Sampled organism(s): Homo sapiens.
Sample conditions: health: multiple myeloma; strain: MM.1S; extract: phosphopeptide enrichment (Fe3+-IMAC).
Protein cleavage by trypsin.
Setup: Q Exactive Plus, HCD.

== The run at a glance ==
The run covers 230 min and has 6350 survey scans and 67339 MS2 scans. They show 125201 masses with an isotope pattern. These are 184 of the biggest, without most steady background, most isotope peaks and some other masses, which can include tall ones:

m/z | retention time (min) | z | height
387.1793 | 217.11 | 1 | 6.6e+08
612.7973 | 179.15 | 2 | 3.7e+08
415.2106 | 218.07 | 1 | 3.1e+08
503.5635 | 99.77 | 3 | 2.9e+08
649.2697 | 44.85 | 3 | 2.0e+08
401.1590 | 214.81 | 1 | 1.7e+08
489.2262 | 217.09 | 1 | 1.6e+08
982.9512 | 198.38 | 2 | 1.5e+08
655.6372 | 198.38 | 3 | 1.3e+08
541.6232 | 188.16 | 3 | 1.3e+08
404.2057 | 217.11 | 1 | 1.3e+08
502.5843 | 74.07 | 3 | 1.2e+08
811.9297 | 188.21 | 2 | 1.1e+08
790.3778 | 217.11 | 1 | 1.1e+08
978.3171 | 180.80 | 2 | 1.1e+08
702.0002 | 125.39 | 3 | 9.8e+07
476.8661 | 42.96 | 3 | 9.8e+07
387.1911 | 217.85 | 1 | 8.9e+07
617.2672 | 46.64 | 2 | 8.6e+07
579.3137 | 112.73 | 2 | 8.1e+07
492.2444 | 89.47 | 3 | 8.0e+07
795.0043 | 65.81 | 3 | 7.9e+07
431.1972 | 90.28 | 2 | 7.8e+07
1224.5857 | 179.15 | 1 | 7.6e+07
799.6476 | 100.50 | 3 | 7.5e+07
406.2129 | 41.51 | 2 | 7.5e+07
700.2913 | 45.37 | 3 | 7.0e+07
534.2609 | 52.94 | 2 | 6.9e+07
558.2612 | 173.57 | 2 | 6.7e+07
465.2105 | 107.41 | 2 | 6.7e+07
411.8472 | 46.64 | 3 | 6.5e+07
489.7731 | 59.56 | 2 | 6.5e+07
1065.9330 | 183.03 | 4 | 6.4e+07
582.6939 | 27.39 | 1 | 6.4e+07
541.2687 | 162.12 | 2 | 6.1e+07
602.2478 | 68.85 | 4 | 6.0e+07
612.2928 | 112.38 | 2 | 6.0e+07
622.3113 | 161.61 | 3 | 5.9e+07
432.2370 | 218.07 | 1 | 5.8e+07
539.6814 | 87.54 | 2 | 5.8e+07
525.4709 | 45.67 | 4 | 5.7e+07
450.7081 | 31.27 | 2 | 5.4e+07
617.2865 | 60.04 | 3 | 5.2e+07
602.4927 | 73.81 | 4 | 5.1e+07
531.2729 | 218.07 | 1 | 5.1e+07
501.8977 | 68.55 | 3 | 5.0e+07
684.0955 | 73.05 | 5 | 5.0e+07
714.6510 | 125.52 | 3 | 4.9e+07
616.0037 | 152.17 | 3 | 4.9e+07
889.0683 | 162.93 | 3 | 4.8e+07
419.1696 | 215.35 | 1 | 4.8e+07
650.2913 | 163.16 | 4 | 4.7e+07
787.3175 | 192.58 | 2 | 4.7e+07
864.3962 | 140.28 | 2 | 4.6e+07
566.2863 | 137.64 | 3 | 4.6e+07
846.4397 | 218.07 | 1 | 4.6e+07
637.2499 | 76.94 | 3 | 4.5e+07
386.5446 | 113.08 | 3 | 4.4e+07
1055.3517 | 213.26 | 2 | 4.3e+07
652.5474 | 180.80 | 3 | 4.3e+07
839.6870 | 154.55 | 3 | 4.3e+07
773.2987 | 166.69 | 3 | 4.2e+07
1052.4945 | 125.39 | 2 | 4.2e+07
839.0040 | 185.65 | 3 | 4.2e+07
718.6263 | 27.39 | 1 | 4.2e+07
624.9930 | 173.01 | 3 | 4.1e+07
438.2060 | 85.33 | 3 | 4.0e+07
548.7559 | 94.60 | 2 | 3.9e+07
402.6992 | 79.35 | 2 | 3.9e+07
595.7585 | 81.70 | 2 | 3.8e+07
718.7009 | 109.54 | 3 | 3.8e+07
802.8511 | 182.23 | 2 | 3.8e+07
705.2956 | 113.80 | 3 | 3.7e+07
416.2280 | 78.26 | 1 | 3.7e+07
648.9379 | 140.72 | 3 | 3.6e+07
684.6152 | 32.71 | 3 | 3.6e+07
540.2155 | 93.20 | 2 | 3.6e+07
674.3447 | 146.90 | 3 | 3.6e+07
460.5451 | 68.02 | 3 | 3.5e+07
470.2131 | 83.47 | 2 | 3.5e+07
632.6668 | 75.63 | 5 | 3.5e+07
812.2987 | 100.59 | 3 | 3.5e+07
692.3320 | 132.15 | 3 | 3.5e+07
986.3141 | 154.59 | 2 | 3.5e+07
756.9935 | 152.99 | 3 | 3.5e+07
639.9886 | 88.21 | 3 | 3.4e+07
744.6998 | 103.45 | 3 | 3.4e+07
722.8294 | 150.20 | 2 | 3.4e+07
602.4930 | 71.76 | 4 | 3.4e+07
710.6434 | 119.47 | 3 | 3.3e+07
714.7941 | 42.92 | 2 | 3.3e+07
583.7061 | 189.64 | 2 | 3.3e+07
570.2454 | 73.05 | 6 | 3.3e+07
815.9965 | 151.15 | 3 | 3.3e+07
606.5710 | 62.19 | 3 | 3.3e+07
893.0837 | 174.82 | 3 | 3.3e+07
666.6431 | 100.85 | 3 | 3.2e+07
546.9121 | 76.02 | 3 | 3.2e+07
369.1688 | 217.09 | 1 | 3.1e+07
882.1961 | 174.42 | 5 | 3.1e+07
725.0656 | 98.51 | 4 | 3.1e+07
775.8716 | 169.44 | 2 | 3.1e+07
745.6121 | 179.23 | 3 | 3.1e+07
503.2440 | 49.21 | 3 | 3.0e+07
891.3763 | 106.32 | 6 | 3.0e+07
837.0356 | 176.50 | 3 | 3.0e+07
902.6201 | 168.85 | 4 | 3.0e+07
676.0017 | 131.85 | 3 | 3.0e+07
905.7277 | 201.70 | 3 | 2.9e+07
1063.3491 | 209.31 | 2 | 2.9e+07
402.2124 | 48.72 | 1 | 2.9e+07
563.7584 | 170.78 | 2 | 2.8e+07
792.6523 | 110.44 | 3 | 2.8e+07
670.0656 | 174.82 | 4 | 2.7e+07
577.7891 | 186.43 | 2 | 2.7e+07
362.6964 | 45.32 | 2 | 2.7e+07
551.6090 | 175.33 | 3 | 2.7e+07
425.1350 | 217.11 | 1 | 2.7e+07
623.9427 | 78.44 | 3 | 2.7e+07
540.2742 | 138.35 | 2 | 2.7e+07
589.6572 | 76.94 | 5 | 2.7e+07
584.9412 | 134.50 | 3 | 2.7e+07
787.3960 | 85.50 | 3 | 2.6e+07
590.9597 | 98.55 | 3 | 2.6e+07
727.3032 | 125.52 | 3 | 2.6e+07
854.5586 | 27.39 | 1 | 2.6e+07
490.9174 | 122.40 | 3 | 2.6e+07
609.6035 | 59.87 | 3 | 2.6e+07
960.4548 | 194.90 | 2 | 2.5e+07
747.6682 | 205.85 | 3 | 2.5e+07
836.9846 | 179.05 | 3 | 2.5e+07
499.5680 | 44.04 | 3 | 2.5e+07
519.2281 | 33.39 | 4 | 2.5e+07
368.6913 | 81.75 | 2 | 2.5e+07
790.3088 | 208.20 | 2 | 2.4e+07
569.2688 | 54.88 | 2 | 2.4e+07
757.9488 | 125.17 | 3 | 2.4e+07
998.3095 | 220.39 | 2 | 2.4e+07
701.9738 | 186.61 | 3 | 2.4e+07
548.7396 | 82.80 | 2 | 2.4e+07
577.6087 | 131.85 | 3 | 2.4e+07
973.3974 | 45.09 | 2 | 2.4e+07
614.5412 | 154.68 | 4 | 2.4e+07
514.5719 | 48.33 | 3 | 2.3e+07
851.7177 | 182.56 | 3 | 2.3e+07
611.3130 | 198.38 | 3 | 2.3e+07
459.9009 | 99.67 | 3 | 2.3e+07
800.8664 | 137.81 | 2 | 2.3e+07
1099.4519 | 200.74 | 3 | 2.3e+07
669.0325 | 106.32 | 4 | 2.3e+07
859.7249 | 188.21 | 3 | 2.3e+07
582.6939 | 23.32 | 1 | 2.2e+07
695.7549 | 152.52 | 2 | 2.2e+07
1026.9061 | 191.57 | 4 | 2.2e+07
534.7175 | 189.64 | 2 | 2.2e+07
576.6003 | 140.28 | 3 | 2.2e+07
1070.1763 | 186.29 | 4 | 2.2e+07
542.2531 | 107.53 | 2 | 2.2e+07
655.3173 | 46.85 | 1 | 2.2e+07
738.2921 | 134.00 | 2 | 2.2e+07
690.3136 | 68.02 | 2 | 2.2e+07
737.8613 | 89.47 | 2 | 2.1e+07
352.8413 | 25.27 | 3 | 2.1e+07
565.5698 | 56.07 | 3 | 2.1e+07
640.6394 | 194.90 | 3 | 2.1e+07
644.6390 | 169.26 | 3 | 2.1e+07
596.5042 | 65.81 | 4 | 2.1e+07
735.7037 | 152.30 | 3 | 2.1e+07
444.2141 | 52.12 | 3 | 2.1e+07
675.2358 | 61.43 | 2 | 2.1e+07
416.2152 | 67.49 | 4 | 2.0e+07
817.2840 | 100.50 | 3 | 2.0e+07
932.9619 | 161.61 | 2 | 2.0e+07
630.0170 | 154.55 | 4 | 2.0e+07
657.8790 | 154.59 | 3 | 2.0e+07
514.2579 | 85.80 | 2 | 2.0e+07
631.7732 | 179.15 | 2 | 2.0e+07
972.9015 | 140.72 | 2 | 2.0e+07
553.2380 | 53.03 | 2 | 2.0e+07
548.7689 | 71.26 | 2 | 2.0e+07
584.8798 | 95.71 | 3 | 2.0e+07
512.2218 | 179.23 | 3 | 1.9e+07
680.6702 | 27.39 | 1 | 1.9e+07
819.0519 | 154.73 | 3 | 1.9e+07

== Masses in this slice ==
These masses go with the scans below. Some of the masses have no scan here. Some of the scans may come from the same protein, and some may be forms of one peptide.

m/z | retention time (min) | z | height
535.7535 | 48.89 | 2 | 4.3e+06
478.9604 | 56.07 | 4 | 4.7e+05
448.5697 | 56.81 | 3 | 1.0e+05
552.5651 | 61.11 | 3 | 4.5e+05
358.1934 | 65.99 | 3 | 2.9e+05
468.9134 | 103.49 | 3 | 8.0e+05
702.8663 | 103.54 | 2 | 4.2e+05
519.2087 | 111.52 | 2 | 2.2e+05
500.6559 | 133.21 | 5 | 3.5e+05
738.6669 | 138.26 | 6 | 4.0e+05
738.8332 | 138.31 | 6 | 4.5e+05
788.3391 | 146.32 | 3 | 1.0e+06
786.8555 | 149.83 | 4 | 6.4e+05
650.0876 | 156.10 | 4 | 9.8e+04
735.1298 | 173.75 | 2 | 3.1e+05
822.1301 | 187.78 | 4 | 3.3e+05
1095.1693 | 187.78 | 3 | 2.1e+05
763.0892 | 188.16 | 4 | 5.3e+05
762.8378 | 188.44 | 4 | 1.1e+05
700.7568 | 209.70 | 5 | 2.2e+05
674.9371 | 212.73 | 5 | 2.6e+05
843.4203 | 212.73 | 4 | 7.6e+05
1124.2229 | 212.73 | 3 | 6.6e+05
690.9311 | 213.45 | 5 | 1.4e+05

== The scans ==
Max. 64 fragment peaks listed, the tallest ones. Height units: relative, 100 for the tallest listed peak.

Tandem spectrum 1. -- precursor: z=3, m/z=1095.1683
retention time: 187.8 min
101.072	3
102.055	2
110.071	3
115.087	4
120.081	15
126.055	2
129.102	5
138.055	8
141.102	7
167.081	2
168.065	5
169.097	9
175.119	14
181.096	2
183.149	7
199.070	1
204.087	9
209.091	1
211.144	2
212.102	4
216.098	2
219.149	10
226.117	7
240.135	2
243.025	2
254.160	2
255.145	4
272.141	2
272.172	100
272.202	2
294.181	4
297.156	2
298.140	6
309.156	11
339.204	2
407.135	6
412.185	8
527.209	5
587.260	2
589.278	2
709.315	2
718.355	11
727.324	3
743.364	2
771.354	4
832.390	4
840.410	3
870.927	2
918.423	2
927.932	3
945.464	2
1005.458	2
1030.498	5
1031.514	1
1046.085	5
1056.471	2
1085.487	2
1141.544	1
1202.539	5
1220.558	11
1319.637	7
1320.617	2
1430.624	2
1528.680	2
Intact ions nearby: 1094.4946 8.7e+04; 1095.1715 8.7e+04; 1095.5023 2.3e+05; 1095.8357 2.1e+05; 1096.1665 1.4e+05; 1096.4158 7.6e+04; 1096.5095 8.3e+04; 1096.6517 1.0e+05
Candidate peptides: {"GSLSTTSHFSSQPQT[+79.9663]PIQGTSELNPFSDPR": "65%", "GSLSTTSHFSSQPQTPIQGTS[+79.9663]ELNPFSDPR": "15%", "GSLSTTSHFSSQPQTPIQGT[+79.9663]SELNPFSDPR": "5%"}
These differ only in where the modification sits.
Protein: Runt-related transcription factor 3 (RUNX3, Q13761)
Marked peaks (first sequence): 175.12 (y1) | 272.17 (y2) | 718.36 (y6) | 832.39 (y7) | 945.46 (y8) | 1319.64 (y12) | 771.35 (b8) | 918.42 (b9) | 1005.46 (b10) | 1220.56 (b12) | 254.16 (y2-H2O) | 255.15 (y2-NH3) | 870.93 (y16-H3PO4²⁺) | 240.14 (b3-H2O) | 1202.54 (b12-H2O) | 1528.68 (b15-H3PO4) | 743.36 (a8) | 183.15 (internal PI-CO) | 211.14 (internal PI) | 212.10 (internal NP) | 216.10 (internal SQ) | 226.12 (internal QP) | 339.20 (internal PIQ) | 101.07 (Q immonium) | 102.06 (E immonium) | 110.07 (H immonium) | 120.08 (F immonium)

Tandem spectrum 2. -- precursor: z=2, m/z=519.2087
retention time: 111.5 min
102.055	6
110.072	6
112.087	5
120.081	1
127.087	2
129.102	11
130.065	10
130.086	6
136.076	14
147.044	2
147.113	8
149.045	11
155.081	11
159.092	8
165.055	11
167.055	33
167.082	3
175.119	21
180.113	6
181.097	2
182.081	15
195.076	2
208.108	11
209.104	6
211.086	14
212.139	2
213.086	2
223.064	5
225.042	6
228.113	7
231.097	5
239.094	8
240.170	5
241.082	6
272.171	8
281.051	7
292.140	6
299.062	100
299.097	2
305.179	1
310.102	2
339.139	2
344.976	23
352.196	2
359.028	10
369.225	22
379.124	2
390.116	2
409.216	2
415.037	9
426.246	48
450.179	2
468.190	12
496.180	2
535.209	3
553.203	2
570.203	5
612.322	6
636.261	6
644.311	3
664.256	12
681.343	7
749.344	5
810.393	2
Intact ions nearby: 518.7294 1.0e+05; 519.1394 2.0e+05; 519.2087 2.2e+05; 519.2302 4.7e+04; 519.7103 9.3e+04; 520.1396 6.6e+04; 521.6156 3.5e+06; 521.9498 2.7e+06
Candidate peptides: {"EES[+79.9663]WGPPR": "99%"}
Protein: Eukaryotic translation initiation factor 3 subunit A (EIF3A, Q14152)
Marked peaks: 175.12 (y1) | 272.17 (y2) | 369.23 (y3) | 426.25 (y4) | 612.32 (y5) | 352.20 (y3-NH3) | 409.22 (y4-NH3) | 681.34 (y6-H3PO4) | 810.39 (y7-H3PO4) | 241.08 (b2-H2O) | 102.06 (a1) | 231.10 (a2) | 112.09 (R-NH3 immonium) | 159.09 (W immonium)

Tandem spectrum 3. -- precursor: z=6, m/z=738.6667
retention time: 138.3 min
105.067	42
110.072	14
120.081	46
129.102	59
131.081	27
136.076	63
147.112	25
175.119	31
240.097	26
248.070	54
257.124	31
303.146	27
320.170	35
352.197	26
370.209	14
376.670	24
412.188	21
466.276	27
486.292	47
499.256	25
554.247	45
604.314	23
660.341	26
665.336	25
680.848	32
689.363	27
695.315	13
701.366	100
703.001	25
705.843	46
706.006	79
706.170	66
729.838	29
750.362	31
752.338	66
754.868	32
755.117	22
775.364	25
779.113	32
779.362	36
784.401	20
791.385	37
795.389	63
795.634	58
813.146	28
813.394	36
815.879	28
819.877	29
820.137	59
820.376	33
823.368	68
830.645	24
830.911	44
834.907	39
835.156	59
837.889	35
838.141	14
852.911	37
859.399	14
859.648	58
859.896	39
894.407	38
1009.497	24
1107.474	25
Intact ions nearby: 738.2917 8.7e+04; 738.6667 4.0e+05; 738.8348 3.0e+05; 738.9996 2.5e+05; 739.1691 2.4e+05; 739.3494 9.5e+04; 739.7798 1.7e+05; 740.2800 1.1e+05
Candidate peptides: {"YRPYDGAAS[+79.9663]AYAQNYRYPEPERPSSRASHS[+79.9663]SERPPPR with an M+1 precursor": "10%", "YRPYDGAAS[+79.9663]AYAQNYRYPEPERPSSRASHSS[+79.9663]ERPPPR with an M+1 precursor": "10%", "YRPYDGAAS[+79.9663]AYAQNYRYPEPERPSSRAS[+79.9663]HSSERPPPR with an M+1 precursor": "10%", "YRPYDGAAS[+79.9663]AYAQNYRYPEPERPS[+79.9663]SRASHSSERPPPR with an M+1 precursor": "5%", "another sequence or form": "65%"}
These differ only in where the modification sits.
Protein: Protein transport protein Sec16A (SEC16A, O15027), if the peptide is right
Marked peaks (first sequence): 175.12 (y1) | 466.28 (y4) | 815.88 (y14²⁺) | 779.36 (y20³⁺) | 320.17 (b2) | 695.32 (b5) | 752.34 (b6) | 376.67 (b6²⁺) | 823.37 (b7) | 412.19 (b7²⁺) | 894.41 (b8) | 352.20 (y3-NH3) | 303.15 (b2-NH3) | 110.07 (H immonium) | 136.08 (Y immonium)

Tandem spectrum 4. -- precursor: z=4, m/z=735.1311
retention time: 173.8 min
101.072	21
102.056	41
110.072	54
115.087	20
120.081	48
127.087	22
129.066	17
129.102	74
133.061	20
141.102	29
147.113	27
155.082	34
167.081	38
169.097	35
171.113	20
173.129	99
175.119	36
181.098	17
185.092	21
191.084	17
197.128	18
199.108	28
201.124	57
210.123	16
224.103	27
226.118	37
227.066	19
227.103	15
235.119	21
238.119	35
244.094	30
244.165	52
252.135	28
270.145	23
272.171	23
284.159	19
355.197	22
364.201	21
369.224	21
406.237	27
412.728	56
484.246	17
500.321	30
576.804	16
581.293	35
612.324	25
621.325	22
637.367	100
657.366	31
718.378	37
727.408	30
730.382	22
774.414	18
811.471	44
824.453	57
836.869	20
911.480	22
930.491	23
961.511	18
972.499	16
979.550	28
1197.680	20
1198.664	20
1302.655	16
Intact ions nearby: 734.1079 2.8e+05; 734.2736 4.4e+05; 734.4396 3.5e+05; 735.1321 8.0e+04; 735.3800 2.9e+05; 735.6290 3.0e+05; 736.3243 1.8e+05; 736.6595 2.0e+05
Candidate peptides: {"SS[+79.9663]PPVLQGPAPAGFSQHPGLLVPHTHAR with an M+2 precursor": "35%", "S[+79.9663]SPPVLQGPAPAGFSQHPGLLVPHTHAR with an M+2 precursor": "20%", "another sequence or form": "45%"}
These differ only in where the modification sits.
Protein: Protein transport protein Sec16A (SEC16A, O15027), if the peptide is right
Marked peaks (first sequence): 175.12 (y1) | 621.33 (y5) | 718.38 (y6) | 1197.68 (y11) | 961.51 (y18²⁺) | 101.07 (Q immonium) | 110.07 (H immonium) | 120.08 (F immonium)

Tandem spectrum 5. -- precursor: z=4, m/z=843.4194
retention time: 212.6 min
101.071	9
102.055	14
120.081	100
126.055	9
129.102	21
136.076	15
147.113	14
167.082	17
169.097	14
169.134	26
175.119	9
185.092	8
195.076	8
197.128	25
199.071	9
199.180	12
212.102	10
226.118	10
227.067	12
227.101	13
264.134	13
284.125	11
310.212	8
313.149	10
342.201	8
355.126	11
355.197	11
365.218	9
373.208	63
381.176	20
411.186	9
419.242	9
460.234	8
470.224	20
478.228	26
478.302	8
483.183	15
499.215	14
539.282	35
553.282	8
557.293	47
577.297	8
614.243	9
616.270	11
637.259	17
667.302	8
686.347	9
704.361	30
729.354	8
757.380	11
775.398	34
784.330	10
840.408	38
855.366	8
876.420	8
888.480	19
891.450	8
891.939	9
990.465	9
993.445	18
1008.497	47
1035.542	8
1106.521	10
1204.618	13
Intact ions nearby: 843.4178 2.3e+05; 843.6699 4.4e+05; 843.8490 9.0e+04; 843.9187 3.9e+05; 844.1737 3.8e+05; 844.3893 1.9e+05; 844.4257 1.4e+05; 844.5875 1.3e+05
Candidate peptides: {"ILDPNTGEPAPVLSS[+79.9663]PPPADVSTFLAFPSPEK": "50%", "ILDPNTGEPAPVLSSPPPADVS[+79.9663]TFLAFPSPEK": "25%", "ILDPNTGEPAPVLS[+79.9663]SPPPADVSTFLAFPSPEK": "10%", "ILDPNTGEPAPVLSSPPPADVST[+79.9663]FLAFPSPEK": "5%"}
These differ only in where the modification sits.
Protein: Ran GTPase-activating protein 1 (RANGAP1, P46060)
Marked peaks (first sequence): 147.11 (y1) | 373.21 (y3) | 460.23 (y4) | 557.29 (y5) | 704.36 (y6) | 775.40 (y7) | 888.48 (y8) | 1035.54 (y9) | 342.20 (b3) | 840.41 (b8) | 1008.50 (b10) | 1204.62 (b12) | 129.10 (y1-H2O) | 355.20 (y3-H2O) | 539.28 (y5-H2O) | 686.35 (y6-H2O) | 757.38 (y7-H2O) | 891.45 (y17-H2O²⁺) | 891.94 (y17-NH3²⁺) | 199.18 (a2) | 167.08 (internal PS-H2O) | 169.10 (internal PA) | 169.13 (internal PV-CO) | 185.09 (internal PS) | 197.13 (internal PV) | 212.10 (internal PN) | 227.10 (internal EP) | 284.13 (internal GEP) | 310.21 (internal PVL) | 313.15 (internal PNT) | 365.22 (internal PAPV) | 381.18 (internal PPAD) | 411.19 (internal PSPE) | 470.22 (internal PADVS) | 478.23 (internal PPPAD) | 478.30 (internal PAPVL) | 499.22 (internal PNTGE) | 577.30 (internal PPPADV) | 102.06 (E immonium) | 120.08 (F immonium)

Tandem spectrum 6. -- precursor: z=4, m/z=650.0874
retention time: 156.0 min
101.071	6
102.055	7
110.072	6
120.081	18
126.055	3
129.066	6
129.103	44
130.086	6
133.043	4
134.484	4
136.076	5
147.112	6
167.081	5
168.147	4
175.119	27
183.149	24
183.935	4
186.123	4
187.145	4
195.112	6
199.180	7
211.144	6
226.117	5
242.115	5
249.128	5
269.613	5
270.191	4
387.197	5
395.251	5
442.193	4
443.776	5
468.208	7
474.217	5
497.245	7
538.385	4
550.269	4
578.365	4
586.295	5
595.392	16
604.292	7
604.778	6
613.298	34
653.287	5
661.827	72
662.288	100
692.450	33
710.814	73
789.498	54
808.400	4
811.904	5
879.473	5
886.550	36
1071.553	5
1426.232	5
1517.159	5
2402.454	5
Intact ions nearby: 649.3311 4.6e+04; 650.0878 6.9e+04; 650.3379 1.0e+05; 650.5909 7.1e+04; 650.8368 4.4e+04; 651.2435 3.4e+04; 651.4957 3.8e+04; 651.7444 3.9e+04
Candidate peptides: {"RLSSSES[+79.9663]PQRDPPPPPPPPPLLR": "60%", "RLS[+79.9663]SSESPQRDPPPPPPPPPLLR": "15%", "RLSSS[+79.9663]ESPQRDPPPPPPPPPLLR": "10%", "RLSS[+79.9663]SESPQRDPPPPPPPPPLLR": "10%"}
These differ only in where the modification sits.
Protein: Testis-specific Y-encoded-like protein 2 (TSPYL2, Q9H2G4)
Marked peaks (first sequence): 175.12 (y1) | 595.39 (y5) | 692.45 (y6) | 789.50 (y7) | 395.25 (y7²⁺) | 886.55 (y8) | 443.78 (y8²⁺) | 270.19 (b2) | 604.78 (b10²⁺) | 662.29 (b11²⁺) | 710.81 (b12²⁺) | 474.22 (b12³⁺) | 808.40 (b22³⁺) | 578.37 (y5-NH3) | 613.30 (b11-H3PO4²⁺) | 653.29 (b11-H2O²⁺) | 661.83 (b12-H3PO4²⁺) | 183.15 (internal PL-CO) | 195.11 (internal PP) | 211.14 (internal PL) | 226.12 (internal PQ) | 497.25 (internal PQRD) | 101.07 (Q immonium) | 102.06 (E immonium)

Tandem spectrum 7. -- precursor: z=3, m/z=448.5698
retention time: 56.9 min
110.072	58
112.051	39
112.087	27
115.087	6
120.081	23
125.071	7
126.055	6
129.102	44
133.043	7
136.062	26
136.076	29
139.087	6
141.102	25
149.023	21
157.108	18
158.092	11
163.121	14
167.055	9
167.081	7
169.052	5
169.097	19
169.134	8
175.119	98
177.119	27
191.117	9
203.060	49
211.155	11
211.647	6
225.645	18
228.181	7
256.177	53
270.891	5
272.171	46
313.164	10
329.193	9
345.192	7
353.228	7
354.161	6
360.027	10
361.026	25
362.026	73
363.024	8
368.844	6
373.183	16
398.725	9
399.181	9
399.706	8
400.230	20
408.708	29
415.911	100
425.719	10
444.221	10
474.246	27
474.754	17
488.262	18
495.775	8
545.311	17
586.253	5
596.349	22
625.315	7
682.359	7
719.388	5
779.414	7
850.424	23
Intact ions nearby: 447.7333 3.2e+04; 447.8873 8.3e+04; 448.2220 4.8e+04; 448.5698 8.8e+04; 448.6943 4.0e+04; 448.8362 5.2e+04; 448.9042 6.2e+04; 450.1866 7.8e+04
Candidate peptides: {"RVPPPALS[+79.9663]RDR": "99%"}
Protein: Eukaryotic translation initiation factor 3 subunit A (EIF3A, Q14152)
Marked peaks: 175.12 (y1) | 256.18 (b2) | 353.23 (b3) | 177.12 (b3²⁺) | 225.65 (b4²⁺) | 157.11 (y1-H2O) | 158.09 (y1-NH3) | 398.73 (y7-H3PO4²⁺) | 495.78 (y9-H3PO4²⁺) | 545.31 (y10-H3PO4²⁺) | 120.08 (b2-NH3²⁺) | 228.18 (a2) | 415.91 (precursor-H3PO4³⁺) | 112.09 (R-NH3 immonium)

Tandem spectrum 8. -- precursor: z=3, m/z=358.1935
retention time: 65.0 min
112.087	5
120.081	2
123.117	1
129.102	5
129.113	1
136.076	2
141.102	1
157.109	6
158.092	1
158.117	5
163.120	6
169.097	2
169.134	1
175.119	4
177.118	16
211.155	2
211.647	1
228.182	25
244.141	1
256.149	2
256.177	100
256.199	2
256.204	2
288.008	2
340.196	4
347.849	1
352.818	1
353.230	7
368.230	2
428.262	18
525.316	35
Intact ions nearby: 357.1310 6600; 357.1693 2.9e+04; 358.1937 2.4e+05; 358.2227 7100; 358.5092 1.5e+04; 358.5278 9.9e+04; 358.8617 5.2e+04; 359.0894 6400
Compared with scan 7, the neutral mass is about 271.13 Da lighter. Shared peaks include scan 7's b2, b3, b3²⁺ and y1.
Candidate peptides: {"RVPPPALS[+79.9663]R": "99%"}
Protein: Eukaryotic translation initiation factor 3 subunit A (EIF3A, Q14152)
Marked peaks: 175.12 (y1) | 256.18 (b2) | 353.23 (b3) | 177.12 (b3²⁺) | 157.11 (y1-H2O) | 158.09 (y1-NH3) | 244.14 (y2-H3PO4) | 428.26 (y4-H3PO4) | 525.32 (y5-H3PO4) | 129.11 (a1) | 228.18 (a2) | 141.10 (internal PA-CO) | 169.10 (internal PA) | 112.09 (R-NH3 immonium)

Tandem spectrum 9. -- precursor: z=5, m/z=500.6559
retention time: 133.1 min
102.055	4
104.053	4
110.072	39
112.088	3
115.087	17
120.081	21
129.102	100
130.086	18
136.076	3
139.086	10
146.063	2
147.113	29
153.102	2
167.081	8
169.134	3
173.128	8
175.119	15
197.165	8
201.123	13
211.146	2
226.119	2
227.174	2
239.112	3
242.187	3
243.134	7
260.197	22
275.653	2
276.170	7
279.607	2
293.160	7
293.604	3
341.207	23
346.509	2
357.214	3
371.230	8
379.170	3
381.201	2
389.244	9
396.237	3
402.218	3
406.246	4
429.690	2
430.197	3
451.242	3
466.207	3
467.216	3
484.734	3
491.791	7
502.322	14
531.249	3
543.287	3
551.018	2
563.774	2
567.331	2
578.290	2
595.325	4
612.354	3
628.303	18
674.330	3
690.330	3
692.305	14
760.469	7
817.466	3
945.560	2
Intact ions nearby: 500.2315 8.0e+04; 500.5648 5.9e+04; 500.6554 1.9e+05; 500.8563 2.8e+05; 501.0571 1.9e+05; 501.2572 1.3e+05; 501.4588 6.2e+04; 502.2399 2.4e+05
Candidate peptides: {"KIDTHPS[+79.9663]PSHSSTVKDSLIELK": "80%", "another sequence or form": "20%"}
Protein: THO complex subunit 2 (THOC2, Q8NI27), if the peptide is right
Marked peaks: 147.11 (y1) | 260.20 (y2) | 389.24 (y3) | 502.32 (y4) | 817.47 (y7) | 945.56 (y8) | 242.19 (b2) | 357.21 (b3) | 595.33 (b5) | 129.10 (y1-H2O) | 130.09 (y1-NH3) | 371.23 (y3-H2O) | 578.29 (b5-NH3) | 381.20 (b7-H3PO4²⁺) | 102.06 (E immonium) | 110.07 (H immonium)

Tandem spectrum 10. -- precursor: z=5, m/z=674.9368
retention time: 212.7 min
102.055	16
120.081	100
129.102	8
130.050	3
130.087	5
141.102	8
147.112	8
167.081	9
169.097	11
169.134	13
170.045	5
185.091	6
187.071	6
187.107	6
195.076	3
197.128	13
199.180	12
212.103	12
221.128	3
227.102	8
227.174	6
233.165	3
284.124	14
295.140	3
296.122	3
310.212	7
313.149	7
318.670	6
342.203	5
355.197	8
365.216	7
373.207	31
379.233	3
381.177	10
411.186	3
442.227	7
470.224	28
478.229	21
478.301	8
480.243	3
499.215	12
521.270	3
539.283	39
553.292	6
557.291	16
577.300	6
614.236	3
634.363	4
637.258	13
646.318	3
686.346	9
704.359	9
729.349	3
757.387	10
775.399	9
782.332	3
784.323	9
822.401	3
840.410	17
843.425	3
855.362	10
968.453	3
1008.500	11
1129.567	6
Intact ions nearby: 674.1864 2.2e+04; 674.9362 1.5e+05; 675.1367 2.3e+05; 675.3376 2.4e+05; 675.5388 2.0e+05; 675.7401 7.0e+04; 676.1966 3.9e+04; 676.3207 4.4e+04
Candidate peptides: {"ILDPNTGEPAPVLSSPPPADVSTFLAFPS[+79.9663]PEK": "90%"}
Protein: Ran GTPase-activating protein 1 (RANGAP1, P46060)
Marked peaks: 147.11 (y1) | 373.21 (y3) | 187.11 (y3²⁺) | 637.26 (y5) | 784.32 (y6) | 855.36 (y7) | 968.45 (y8) | 227.17 (b2) | 342.20 (b3) | 553.29 (b5) | 840.41 (b8) | 1008.50 (b10) | 129.10 (y1-H2O) | 130.09 (y1-NH3) | 355.20 (y3-H2O) | 442.23 (y4-H3PO4) | 539.28 (y5-H3PO4) | 686.35 (y6-H3PO4) | 757.39 (y7-H3PO4) | 822.40 (b8-H2O) | 199.18 (a2) | 141.10 (internal PA-CO) | 167.08 (internal SP-H2O) | 169.10 (internal PA) | 169.13 (internal PV-CO) | 185.09 (internal SP) | 187.07 (internal GE) | 197.13 (internal PV) | 212.10 (internal PN) | 227.10 (internal EP) | 284.12 (internal GEP) | 295.14 (internal PNT-H2O) | 310.21 (internal PVL) | 313.15 (internal PNT) | 365.22 (internal PAPV) | 381.18 (internal PPAD) | 470.22 (internal PADVS) | 478.23 (internal PPPAD) | 478.30 (internal PAPVL) | 480.24 (internal PPADV) | 499.22 (internal PNTGE) | 577.30 (internal PPPADV) | 102.06 (E immonium) | 120.08 (F immonium)

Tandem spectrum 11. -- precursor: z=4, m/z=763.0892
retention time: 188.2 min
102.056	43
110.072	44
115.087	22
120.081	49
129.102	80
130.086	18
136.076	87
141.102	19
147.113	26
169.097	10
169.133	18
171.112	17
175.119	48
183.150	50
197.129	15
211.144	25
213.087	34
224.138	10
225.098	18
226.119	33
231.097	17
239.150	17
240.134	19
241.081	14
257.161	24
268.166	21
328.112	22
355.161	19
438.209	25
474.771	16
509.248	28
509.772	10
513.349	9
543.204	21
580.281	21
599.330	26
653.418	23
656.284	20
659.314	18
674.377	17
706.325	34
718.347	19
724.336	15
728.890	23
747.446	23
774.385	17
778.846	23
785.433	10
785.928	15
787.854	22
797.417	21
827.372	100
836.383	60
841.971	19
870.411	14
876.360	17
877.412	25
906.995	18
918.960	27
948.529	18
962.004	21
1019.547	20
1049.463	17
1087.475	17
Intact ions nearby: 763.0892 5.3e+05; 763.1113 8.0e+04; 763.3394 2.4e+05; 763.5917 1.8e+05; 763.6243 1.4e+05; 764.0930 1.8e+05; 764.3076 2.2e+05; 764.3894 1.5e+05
Candidate peptides: {"SHNVAAGSYEAPLPPGS[+79.9663]FHGDFAYGTYR with an M+1 precursor": "75%", "SHNVAAGSY[+79.9663]EAPLPPGSFHGDFAYGTYR with an M+1 precursor": "15%"}
These differ only in where the modification sits.
Protein: Protein transport protein Sec16A (SEC16A, O15027)
Marked peaks (first sequence): 175.12 (y1) | 659.31 (y5) | 877.41 (y7) | 1049.46 (y9) | 876.36 (y15²⁺) | 225.10 (b2) | 438.21 (b4) | 509.25 (b5) | 580.28 (b6) | 724.34 (b8) | 1087.48 (b11) | 778.85 (y14-H3PO4²⁺) | 827.37 (y15-H3PO4²⁺) | 706.33 (b8-H2O) | 102.06 (E immonium) | 110.07 (H immonium) | 120.08 (F immonium) | 136.08 (Y immonium)

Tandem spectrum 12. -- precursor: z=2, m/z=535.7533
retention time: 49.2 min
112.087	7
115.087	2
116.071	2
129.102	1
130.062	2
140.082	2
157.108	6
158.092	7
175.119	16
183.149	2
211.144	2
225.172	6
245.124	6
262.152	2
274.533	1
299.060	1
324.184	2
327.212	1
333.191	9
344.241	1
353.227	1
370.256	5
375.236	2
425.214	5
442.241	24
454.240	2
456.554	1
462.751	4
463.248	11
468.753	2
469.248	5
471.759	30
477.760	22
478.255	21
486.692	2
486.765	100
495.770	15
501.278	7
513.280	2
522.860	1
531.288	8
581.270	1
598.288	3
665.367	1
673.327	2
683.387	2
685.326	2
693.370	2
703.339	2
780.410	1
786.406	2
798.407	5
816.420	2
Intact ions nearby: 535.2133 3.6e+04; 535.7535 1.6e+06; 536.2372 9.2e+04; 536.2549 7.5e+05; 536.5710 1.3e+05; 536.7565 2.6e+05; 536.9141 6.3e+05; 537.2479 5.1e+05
Candidate peptides: {"RLGDS[+79.9663]SLSR": "60%", "RLGDSS[+79.9663]LSR": "40%"}
These differ only in where the modification sits.
Protein: Eukaryotic translation initiation factor 3 subunit A (EIF3A, Q14152)
Marked peaks (first sequence): 175.12 (y1) | 262.15 (y2) | 375.24 (y3) | 327.21 (b3) | 442.24 (b4) | 157.11 (y1-H2O) | 158.09 (y1-NH3) | 245.12 (y2-NH3) | 531.29 (y5-H3PO4) | 703.34 (y7-H3PO4) | 816.42 (y8-H3PO4) | 425.21 (b4-NH3) | 798.41 (b8-H3PO4) | 486.77 (precursor-H3PO4²⁺) | 112.09 (R-NH3 immonium)

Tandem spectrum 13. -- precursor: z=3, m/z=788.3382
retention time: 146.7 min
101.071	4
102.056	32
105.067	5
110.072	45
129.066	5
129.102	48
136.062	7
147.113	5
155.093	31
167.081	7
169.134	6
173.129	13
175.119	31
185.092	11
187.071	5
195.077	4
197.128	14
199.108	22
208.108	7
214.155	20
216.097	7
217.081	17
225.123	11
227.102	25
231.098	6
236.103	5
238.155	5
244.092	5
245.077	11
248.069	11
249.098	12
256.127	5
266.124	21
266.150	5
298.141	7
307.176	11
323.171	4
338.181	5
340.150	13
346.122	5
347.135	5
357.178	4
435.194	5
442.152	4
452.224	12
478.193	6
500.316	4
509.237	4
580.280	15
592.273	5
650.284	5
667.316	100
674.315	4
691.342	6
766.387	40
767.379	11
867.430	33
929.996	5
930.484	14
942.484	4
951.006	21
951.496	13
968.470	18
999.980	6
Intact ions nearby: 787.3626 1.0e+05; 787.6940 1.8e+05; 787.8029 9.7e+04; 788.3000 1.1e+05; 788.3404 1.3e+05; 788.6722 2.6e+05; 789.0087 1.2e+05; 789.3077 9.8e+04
Candidate peptides: {"QIDSS[+79.9663]PVGGETDETTVSQNYR": "65%", "QIDS[+79.9663]SPVGGETDETTVSQNYR": "20%", "another sequence or form": "15%"}
These differ only in where the modification sits.
Protein: Protein transport protein Sec16A (SEC16A, O15027)
Marked peaks (first sequence): 175.12 (y1) | 338.18 (y2) | 452.22 (y3) | 580.28 (y4) | 667.32 (y5) | 766.39 (y6) | 867.43 (y7) | 968.47 (y8) | 357.18 (b3) | 435.19 (y3-NH3) | 650.28 (y5-NH3) | 225.12 (b2-NH3) | 340.15 (b3-NH3) | 101.07 (a1) | 214.16 (a2) | 244.09 (internal GGE) | 346.12 (internal ETD) | 102.06 (E immonium)

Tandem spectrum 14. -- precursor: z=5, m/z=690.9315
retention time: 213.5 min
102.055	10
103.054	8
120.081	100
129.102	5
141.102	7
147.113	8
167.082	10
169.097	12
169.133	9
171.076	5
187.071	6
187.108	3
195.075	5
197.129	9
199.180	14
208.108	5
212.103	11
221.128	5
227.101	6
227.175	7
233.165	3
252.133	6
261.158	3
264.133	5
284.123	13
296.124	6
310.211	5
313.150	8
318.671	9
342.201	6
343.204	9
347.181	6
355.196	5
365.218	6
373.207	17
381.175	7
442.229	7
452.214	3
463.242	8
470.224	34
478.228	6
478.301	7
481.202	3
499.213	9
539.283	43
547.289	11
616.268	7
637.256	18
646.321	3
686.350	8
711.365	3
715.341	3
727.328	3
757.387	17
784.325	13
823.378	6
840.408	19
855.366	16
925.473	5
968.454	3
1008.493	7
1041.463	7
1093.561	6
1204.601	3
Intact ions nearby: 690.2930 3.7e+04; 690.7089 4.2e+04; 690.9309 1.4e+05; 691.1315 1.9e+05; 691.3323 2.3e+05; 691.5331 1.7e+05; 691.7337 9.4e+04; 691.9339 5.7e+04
Relative to scan 10, the neutral mass is about 79.97 Da heavier. Recurring here: that scan's b10, y1, y3, y3²⁺, y5, y6, y7 and y8.
Candidate peptides: {"ILDPNTGEPAPVLSS[+79.9663]PPPADVSTFLAFPS[+79.9663]PEK": "60%", "ILDPNTGEPAPVLS[+79.9663]SPPPADVSTFLAFPS[+79.9663]PEK": "15%", "ILDPNTGEPAPVLSSPPPADVS[+79.9663]TFLAFPS[+79.9663]PEK": "10%", "another sequence or form": "15%"}
These differ only in where the modification sits.
Protein: Ran GTPase-activating protein 1 (RANGAP1, P46060)
Marked peaks (first sequence): 147.11 (y1) | 373.21 (y3) | 187.11 (y3²⁺) | 637.26 (y5) | 784.33 (y6) | 855.37 (y7) | 968.45 (y8) | 227.18 (b2) | 342.20 (b3) | 711.37 (b7) | 840.41 (b8) | 1008.49 (b10) | 129.10 (y1-H2O) | 355.20 (y3-H2O) | 442.23 (y4-H3PO4) | 539.28 (y5-H3PO4) | 686.35 (y6-H3PO4) | 757.39 (y7-H3PO4) | 823.38 (b8-NH3) | 199.18 (a2) | 141.10 (internal PA-CO) | 169.10 (internal PA) | 169.13 (internal PV-CO) | 187.07 (internal GE) | 197.13 (internal PV) | 212.10 (internal PN) | 227.10 (internal EP) | 233.17 (internal FL-CO) | 261.16 (internal FL) | 284.12 (internal GEP) | 310.21 (internal PVL) | 313.15 (internal PNT) | 365.22 (internal PAPV) | 381.18 (internal PPAD) | 470.22 (internal PADVS) | 478.23 (internal PPPAD) | 478.30 (internal PAPVL) | 499.21 (internal PNTGE) | 102.06 (E immonium) | 120.08 (F immonium)

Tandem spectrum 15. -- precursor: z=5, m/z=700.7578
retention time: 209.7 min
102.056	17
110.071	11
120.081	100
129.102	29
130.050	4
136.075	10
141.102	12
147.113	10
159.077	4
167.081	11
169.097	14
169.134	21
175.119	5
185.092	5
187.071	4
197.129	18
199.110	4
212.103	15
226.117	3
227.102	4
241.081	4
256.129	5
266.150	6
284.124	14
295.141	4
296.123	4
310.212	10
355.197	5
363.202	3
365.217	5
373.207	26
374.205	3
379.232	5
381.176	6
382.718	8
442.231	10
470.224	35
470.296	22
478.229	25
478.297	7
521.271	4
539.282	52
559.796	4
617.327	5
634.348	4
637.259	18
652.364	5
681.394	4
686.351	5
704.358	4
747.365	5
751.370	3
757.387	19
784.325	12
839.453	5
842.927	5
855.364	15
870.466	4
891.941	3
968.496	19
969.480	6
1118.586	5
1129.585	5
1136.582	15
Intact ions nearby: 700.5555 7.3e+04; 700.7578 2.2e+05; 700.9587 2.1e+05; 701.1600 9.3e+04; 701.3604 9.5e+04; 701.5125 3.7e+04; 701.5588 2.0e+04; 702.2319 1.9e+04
Candidate peptides: {"KILDPNTGEPAPVLSSPPPADVSTFLAFPS[+79.9663]PEK with an M+1 precursor": "90%"}
Protein: Ran GTPase-activating protein 1 (RANGAP1, P46060)
Marked peaks: 147.11 (y1) | 373.21 (y3) | 637.26 (y5) | 784.33 (y6) | 855.36 (y7) | 470.30 (b4) | 681.39 (b6) | 839.45 (b8) | 968.50 (b9) | 1136.58 (b11) | 617.33 (b12²⁺) | 129.10 (y1-H2O) | 355.20 (y3-H2O) | 442.23 (y4-H3PO4) | 539.28 (y5-H3PO4) | 686.35 (y6-H3PO4) | 757.39 (y7-H3PO4) | 870.47 (y8-H3PO4) | 842.93 (y16-H3PO4²⁺) | 169.13 (b3-H2O²⁺) | 382.72 (b7-H2O²⁺) | 1118.59 (b11-H2O) | 559.80 (b11-H2O²⁺) | 141.10 (internal PA-CO) | 159.08 (internal TG) | 167.08 (internal SP-H2O) | 169.10 (internal PA) | 185.09 (internal SP) | 187.07 (internal GE) | 197.13 (internal PV) | 212.10 (internal PN) | 227.10 (internal EP) | 266.15 (internal PAP) | 284.12 (internal GEP) | 310.21 (internal PVL) | 363.20 (internal PPPA) | 365.22 (internal PAPV) | 381.18 (internal PPAD) | 470.22 (internal PADVS) | 478.23 (internal PPPAD) | 102.06 (E immonium) | 120.08 (F immonium)

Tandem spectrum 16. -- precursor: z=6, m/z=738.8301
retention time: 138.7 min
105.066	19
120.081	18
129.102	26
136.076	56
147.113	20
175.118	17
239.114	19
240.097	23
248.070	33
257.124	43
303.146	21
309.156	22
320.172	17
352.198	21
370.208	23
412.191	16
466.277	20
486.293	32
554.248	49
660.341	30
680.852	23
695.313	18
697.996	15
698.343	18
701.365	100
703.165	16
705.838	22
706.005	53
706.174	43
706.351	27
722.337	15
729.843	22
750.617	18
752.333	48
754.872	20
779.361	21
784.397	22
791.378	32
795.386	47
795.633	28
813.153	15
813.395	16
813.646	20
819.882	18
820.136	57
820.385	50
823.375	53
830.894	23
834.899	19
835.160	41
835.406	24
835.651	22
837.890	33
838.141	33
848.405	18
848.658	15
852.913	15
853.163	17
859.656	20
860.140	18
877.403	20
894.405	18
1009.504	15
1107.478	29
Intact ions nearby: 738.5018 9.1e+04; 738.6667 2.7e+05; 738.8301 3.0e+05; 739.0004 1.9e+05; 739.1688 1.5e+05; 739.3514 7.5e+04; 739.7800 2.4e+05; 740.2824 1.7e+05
Candidate peptides: unassigned

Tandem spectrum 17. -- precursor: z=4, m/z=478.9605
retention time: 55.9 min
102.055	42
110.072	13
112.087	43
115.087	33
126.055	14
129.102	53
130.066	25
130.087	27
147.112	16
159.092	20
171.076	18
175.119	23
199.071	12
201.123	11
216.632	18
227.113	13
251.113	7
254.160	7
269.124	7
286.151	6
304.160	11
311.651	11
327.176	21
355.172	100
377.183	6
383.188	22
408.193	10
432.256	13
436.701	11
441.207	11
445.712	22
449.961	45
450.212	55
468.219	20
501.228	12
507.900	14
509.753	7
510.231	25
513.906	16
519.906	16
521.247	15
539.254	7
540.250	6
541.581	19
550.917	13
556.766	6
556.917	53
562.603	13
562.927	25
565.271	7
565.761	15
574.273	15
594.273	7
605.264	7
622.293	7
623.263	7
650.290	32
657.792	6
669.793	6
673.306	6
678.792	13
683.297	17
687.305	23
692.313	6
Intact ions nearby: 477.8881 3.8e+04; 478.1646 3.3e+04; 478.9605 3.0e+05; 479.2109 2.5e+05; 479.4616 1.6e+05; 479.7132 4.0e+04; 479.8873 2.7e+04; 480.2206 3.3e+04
Candidate peptides: {"ES[+79.9663]RPSEEREWDREK": "75%", "ESRPS[+79.9663]EEREWDREK": "25%"}
These differ only in where the modification sits.
Protein: Eukaryotic translation initiation factor 3 subunit A (EIF3A, Q14152)
Marked peaks (first sequence): 147.11 (y1) | 432.26 (y3) | 216.63 (y3²⁺) | 509.75 (y7²⁺) | 574.27 (y8²⁺) | 383.19 (y8³⁺) | 129.10 (y1-H2O) | 130.09 (y1-NH3) | 130.07 (y2-NH3²⁺) | 565.27 (y8-H2O²⁺) | 565.76 (y8-NH3²⁺) | 673.31 (y10-H2O²⁺) | 199.07 (b2-H3PO4) | 355.17 (b3-H3PO4) | 539.25 (b5-H3PO4) | 102.06 (a1) | 112.09 (R-NH3 immonium) | 159.09 (W immonium)

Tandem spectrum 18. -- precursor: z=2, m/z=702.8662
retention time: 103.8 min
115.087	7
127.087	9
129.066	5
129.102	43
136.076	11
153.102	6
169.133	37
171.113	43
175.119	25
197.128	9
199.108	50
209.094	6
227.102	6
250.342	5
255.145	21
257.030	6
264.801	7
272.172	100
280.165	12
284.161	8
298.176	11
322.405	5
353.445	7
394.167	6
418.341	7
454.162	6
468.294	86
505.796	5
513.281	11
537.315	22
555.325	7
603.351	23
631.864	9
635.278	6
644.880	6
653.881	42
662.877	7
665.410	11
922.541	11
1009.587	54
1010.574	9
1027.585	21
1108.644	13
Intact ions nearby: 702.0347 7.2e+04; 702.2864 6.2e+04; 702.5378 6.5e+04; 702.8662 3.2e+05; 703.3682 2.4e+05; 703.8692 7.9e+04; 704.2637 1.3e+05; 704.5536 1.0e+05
Candidate peptides: {"TPVSGSLKS[+79.9663]PVPR": "90%", "TPVSGS[+79.9663]LKSPVPR": "5%"}
These differ only in where the modification sits.
Protein: THO complex subunit 2 (THOC2, Q8NI27)
Marked peaks (first sequence): 175.12 (y1) | 272.17 (y2) | 468.29 (y4) | 199.11 (b2) | 298.18 (b3) | 255.15 (y2-NH3) | 537.32 (y5-H3PO4) | 665.41 (y6-H3PO4) | 922.54 (y9-H3PO4) | 1009.59 (y10-H3PO4) | 1108.64 (y11-H3PO4) | 603.35 (y12-H3PO4²⁺) | 280.17 (b3-H2O) | 171.11 (a2) | 653.88 (precursor-H3PO4²⁺) | 169.13 (internal PV-CO) | 197.13 (internal PV) | 284.16 (internal PVS)

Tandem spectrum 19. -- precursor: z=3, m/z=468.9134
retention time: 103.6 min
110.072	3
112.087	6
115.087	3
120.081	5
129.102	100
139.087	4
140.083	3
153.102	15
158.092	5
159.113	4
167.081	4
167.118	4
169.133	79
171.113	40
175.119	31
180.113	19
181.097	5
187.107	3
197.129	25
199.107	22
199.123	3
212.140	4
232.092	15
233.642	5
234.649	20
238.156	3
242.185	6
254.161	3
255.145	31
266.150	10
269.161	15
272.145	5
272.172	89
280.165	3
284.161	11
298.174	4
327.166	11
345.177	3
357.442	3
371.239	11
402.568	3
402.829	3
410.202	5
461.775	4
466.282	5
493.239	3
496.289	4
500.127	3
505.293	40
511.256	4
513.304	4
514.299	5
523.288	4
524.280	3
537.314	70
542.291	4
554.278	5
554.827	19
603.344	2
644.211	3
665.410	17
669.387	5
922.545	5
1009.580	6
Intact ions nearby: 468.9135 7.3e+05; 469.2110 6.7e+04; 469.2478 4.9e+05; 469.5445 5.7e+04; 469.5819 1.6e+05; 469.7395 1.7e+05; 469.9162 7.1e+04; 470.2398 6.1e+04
The same neutral mass as scan 18, at another charge and at about the same time. Shared peaks include that scan's b2, b3, y1 and y2.
Candidate peptides: {"TPVSGSLKS[+79.9663]PVPR": "99%"}
Protein: THO complex subunit 2 (THOC2, Q8NI27)
Marked peaks: 175.12 (y1) | 272.17 (y2) | 371.24 (y3) | 234.65 (y4²⁺) | 554.28 (y10²⁺) | 199.11 (b2) | 298.17 (b3) | 158.09 (y1-NH3) | 254.16 (y2-H2O) | 255.15 (y2-NH3) | 537.31 (y5-H3PO4) | 269.16 (y5-H3PO4²⁺) | 665.41 (y6-H3PO4) | 922.55 (y9-H3PO4) | 461.78 (y9-H3PO4²⁺) | 1009.58 (y10-H3PO4) | 505.29 (y10-H3PO4²⁺) | 554.83 (y11-H3PO4²⁺) | 603.34 (y12-H3PO4²⁺) | 181.10 (b2-H2O) | 280.17 (b3-H2O) | 511.26 (b6-H2O) | 171.11 (a2) | 159.11 (internal VS-CO) | 169.13 (internal PV-CO) | 187.11 (internal VS) | 197.13 (internal PV) | 232.09 (internal SGS) | 242.19 (internal LK) | 266.15 (internal PVS-H2O) | 284.16 (internal PVS) | 345.18 (internal SGSL) | 112.09 (R-NH3 immonium)

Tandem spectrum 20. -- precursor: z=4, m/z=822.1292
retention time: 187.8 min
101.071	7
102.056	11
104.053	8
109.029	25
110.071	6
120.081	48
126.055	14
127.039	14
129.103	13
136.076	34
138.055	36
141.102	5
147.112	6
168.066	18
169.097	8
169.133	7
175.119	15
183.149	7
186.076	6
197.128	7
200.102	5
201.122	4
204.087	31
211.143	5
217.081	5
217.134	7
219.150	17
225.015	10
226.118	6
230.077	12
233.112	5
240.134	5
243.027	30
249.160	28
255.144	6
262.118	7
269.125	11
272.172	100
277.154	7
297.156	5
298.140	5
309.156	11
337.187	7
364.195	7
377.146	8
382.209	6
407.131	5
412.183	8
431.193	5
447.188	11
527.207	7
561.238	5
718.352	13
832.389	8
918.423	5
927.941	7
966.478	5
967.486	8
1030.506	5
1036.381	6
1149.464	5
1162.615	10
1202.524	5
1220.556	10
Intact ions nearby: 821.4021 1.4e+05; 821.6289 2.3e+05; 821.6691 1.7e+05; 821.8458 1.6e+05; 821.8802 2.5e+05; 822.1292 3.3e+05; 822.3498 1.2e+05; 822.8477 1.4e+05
Candidate peptides: {"GSLSTTSHFSSQPQT[+79.9663]PIQGTSELNPFSDPR with an M+2 precursor": "30%", "GSLSTTSHFSSQPQTPIQGTS[+79.9663]ELNPFSDPR with an M+2 precursor": "15%", "GSLSTTSHFSSQPQTPIQGT[+79.9663]SELNPFSDPR with an M+2 precursor": "5%", "another sequence or form": "50%"}
These differ only in where the modification sits.
Protein: Runt-related transcription factor 3 (RUNX3, Q13761), if the peptide is right
Marked peaks (first sequence): 175.12 (y1) | 272.17 (y2) | 718.35 (y6) | 832.39 (y7) | 918.42 (b9) | 1220.56 (b12) | 255.14 (y2-NH3) | 240.13 (b3-H2O) | 407.13 (internal PQT[+79.9663]) | 447.19 (internal PFSD) | 101.07 (Q immonium) | 102.06 (E immonium) | 110.07 (H immonium) | 120.08 (F immonium)

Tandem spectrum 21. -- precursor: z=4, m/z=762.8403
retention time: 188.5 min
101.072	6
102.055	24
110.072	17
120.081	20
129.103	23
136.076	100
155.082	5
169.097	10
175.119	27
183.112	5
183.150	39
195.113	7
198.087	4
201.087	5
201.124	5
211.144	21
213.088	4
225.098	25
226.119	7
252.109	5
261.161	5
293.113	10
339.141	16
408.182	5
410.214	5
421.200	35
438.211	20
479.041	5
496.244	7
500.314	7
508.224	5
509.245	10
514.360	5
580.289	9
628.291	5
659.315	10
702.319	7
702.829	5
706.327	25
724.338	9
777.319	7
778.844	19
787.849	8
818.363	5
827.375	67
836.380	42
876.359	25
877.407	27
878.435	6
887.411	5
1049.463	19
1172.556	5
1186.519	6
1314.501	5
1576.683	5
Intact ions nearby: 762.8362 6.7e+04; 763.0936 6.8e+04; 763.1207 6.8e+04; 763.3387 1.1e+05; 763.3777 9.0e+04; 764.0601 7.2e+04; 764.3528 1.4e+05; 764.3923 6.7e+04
Candidate peptides: {"SHNVAAGSYEAPLPPGS[+79.9663]FHGDFAYGTYR": "90%", "SHNVAAGSY[+79.9663]EAPLPPGSFHGDFAYGTYR": "5%"}
These differ only in where the modification sits.
Protein: Protein transport protein Sec16A (SEC16A, O15027)
Marked peaks (first sequence): 175.12 (y1) | 496.24 (y4) | 659.32 (y5) | 877.41 (y7) | 1049.46 (y9) | 1186.52 (y10) | 876.36 (y15²⁺) | 225.10 (b2) | 339.14 (b3) | 438.21 (b4) | 509.25 (b5) | 580.29 (b6) | 724.34 (b8) | 887.41 (b9) | 778.84 (y14-H3PO4²⁺) | 827.38 (y15-H3PO4²⁺) | 706.33 (b8-H2O) | 410.21 (a4) | 155.08 (internal PG) | 169.10 (internal AP) | 183.15 (internal PL-CO) | 195.11 (internal PP) | 201.09 (internal EA) | 211.14 (internal PL) | 252.11 (internal HN) | 293.11 (internal YE) | 102.06 (E immonium) | 110.07 (H immonium) | 120.08 (F immonium) | 136.08 (Y immonium)

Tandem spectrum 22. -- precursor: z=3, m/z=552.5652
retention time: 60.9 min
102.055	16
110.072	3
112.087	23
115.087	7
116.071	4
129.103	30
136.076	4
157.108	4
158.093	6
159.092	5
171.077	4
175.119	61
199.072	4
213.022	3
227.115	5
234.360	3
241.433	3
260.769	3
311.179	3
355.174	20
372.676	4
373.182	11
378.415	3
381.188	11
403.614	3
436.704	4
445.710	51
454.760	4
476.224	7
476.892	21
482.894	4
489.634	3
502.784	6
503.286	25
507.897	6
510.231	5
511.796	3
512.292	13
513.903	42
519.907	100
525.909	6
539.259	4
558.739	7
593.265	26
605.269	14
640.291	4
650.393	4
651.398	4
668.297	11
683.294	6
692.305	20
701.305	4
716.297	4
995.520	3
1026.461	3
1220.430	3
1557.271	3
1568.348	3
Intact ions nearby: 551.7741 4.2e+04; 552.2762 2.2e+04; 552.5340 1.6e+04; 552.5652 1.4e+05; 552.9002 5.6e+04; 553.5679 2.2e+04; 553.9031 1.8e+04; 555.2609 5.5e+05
Candidate peptides: {"ESRPS[+79.9663]EEREWDR": "99%"}
Protein: Eukaryotic translation initiation factor 3 subunit A (EIF3A, Q14152)
Marked peaks: 175.12 (y1) | 476.22 (y3) | 605.27 (y4) | 381.19 (y5²⁺) | 445.71 (y6²⁺) | 510.23 (y7²⁺) | 373.18 (b3) | 157.11 (y1-H2O) | 158.09 (y1-NH3) | 372.68 (y5-NH3²⁺) | 436.70 (y6-H2O²⁺) | 593.27 (y9-H3PO4²⁺) | 199.07 (b2-H2O) | 355.17 (b3-H2O) | 539.26 (b5-H3PO4) | 668.30 (b6-H3PO4) | 692.31 (b11-H3PO4²⁺) | 102.06 (a1) | 519.91 (precursor-H3PO4³⁺) | 112.09 (R-NH3 immonium) | 159.09 (W immonium)

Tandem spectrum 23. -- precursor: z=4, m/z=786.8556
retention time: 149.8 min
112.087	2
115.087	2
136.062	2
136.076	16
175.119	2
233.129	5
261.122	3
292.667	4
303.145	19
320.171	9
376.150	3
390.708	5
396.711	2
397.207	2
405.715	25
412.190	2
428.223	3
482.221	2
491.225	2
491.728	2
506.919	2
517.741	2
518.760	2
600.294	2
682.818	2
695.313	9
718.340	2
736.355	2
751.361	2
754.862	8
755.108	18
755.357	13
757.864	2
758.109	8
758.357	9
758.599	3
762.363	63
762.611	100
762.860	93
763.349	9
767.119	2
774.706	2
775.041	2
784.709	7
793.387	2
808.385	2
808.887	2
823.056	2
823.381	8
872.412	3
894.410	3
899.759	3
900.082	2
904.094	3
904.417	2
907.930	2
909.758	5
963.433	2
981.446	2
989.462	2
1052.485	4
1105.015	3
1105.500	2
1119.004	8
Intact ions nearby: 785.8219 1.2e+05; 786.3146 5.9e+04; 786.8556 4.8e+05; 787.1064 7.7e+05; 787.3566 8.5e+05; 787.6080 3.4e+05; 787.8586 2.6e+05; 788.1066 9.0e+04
Candidate peptides: {"YRPYDGAASAYAQNYRYPEPERPS[+79.9663]SR": "45%", "YRPYDGAASAYAQNYRYPEPERPSS[+79.9663]R": "45%"}
These differ only in where the modification sits.
Protein: Protein transport protein Sec16A (SEC16A, O15027)
Marked peaks (first sequence): 175.12 (y1) | 320.17 (b2) | 695.31 (b5) | 823.38 (b7) | 412.19 (b7²⁺) | 894.41 (b8) | 981.45 (b9) | 491.23 (b9²⁺) | 1052.49 (b10) | 1119.00 (b19²⁺) | 428.22 (y4-H3PO4) | 292.67 (y5-H3PO4²⁺) | 405.72 (y7-H3PO4²⁺) | 518.76 (y9-H3PO4²⁺) | 600.29 (y10-H3PO4²⁺) | 303.15 (b2-NH3) | 963.43 (b9-H2O) | 482.22 (b9-H2O²⁺) | 517.74 (b10-H2O²⁺) | 762.36 (precursor-H3PO4⁴⁺) | 376.15 (internal PYD) | 112.09 (R-NH3 immonium) | 136.08 (Y immonium) | 491.73 (b9²⁺ M+1) | 762.61 (precursor-H3PO4⁴⁺ M+1) | 762.86 (precursor-H3PO4⁴⁺ M+2)

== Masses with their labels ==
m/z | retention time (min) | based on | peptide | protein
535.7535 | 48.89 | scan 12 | RLGDS[+79.9663]SLSR (site uncertain) | EIF3A
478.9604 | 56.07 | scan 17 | ES[+79.9663]RPSEEREWDREK (site uncertain) | EIF3A
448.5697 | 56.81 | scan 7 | RVPPPALS[+79.9663]RDR | EIF3A
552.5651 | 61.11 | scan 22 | ESRPS[+79.9663]EEREWDR | EIF3A
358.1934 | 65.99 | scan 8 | RVPPPALS[+79.9663]R | EIF3A
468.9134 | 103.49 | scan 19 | TPVSGSLKS[+79.9663]PVPR | THOC2
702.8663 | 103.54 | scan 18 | TPVSGSLKS[+79.9663]PVPR (site uncertain) | THOC2
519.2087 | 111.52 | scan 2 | EES[+79.9663]WGPPR | EIF3A
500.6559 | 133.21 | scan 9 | KIDTHPS[+79.9663]PSHSSTVKDSLIELK (uncertain) | THOC2, if the peptide is right
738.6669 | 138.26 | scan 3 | YRPYDGAAS[+79.9663]AYAQNYRYPEPERPSSRASHS[+79.9663]SERPPPR with an M+1 precursor (only a guess) | SEC16A, if the peptide is right
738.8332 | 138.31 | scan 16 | unknown | -
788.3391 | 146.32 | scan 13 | QIDSS[+79.9663]PVGGETDETTVSQNYR (site uncertain) | SEC16A
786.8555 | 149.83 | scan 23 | YRPYDGAASAYAQNYRYPEPERPS[+79.9663]SR (site uncertain) | SEC16A
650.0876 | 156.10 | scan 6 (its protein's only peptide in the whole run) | RLSSSES[+79.9663]PQRDPPPPPPPPPLLR (site uncertain) | TSPYL2 (rests on one peptide)
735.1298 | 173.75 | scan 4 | SS[+79.9663]PPVLQGPAPAGFSQHPGLLVPHTHAR with an M+2 precursor (only a guess) | SEC16A, if the peptide is right
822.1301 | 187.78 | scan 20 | GSLSTTSHFSSQPQT[+79.9663]PIQGTSELNPFSDPR with an M+2 precursor (only a guess) | RUNX3, if the peptide is right
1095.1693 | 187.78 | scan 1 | GSLSTTSHFSSQPQT[+79.9663]PIQGTSELNPFSDPR (site uncertain) | RUNX3
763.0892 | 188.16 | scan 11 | SHNVAAGSYEAPLPPGS[+79.9663]FHGDFAYGTYR with an M+1 precursor (site uncertain) | SEC16A
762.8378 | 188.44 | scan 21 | SHNVAAGSYEAPLPPGS[+79.9663]FHGDFAYGTYR (site uncertain) | SEC16A
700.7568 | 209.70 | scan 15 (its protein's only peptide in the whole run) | KILDPNTGEPAPVLSSPPPADVSTFLAFPS[+79.9663]PEK with an M+1 precursor | RANGAP1 (rests on one peptide)
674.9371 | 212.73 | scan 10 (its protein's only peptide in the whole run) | ILDPNTGEPAPVLSSPPPADVSTFLAFPS[+79.9663]PEK | RANGAP1 (rests on one peptide)
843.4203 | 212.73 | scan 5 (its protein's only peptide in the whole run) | ILDPNTGEPAPVLSS[+79.9663]PPPADVSTFLAFPSPEK (site uncertain) | RANGAP1 (rests on one peptide)
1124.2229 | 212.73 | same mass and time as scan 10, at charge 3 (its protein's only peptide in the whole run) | ILDPNTGEPAPVLSSPPPADVSTFLAFPS[+79.9663]PEK | RANGAP1 (rests on one peptide)
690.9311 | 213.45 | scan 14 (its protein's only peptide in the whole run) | ILDPNTGEPAPVLSS[+79.9663]PPPADVSTFLAFPS[+79.9663]PEK (site uncertain) | RANGAP1 (rests on one peptide)

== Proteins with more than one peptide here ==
- Scans 2, 7, 8, 12, 17 and 22: 6 peptides of Eukaryotic translation initiation factor 3 subunit A (EIF3A, Q14152). These scans cover residues 877-885, 1186-1207 and 1329-1339 of its 1382 residues.
- Scans 5, 10, 14 and 15: 2 peptides of Ran GTPase-activating protein 1 (RANGAP1, P46060). These scans cover residues 413-445 of its 587 residues.
- Scans 11, 13, 21 and 23: 3 peptides of Protein transport protein Sec16A (SEC16A, O15027). These scans cover residues 565-585, 1199-1224 and 1382-1409 of its 2357 residues. Scans 3 and 4 may belong here too.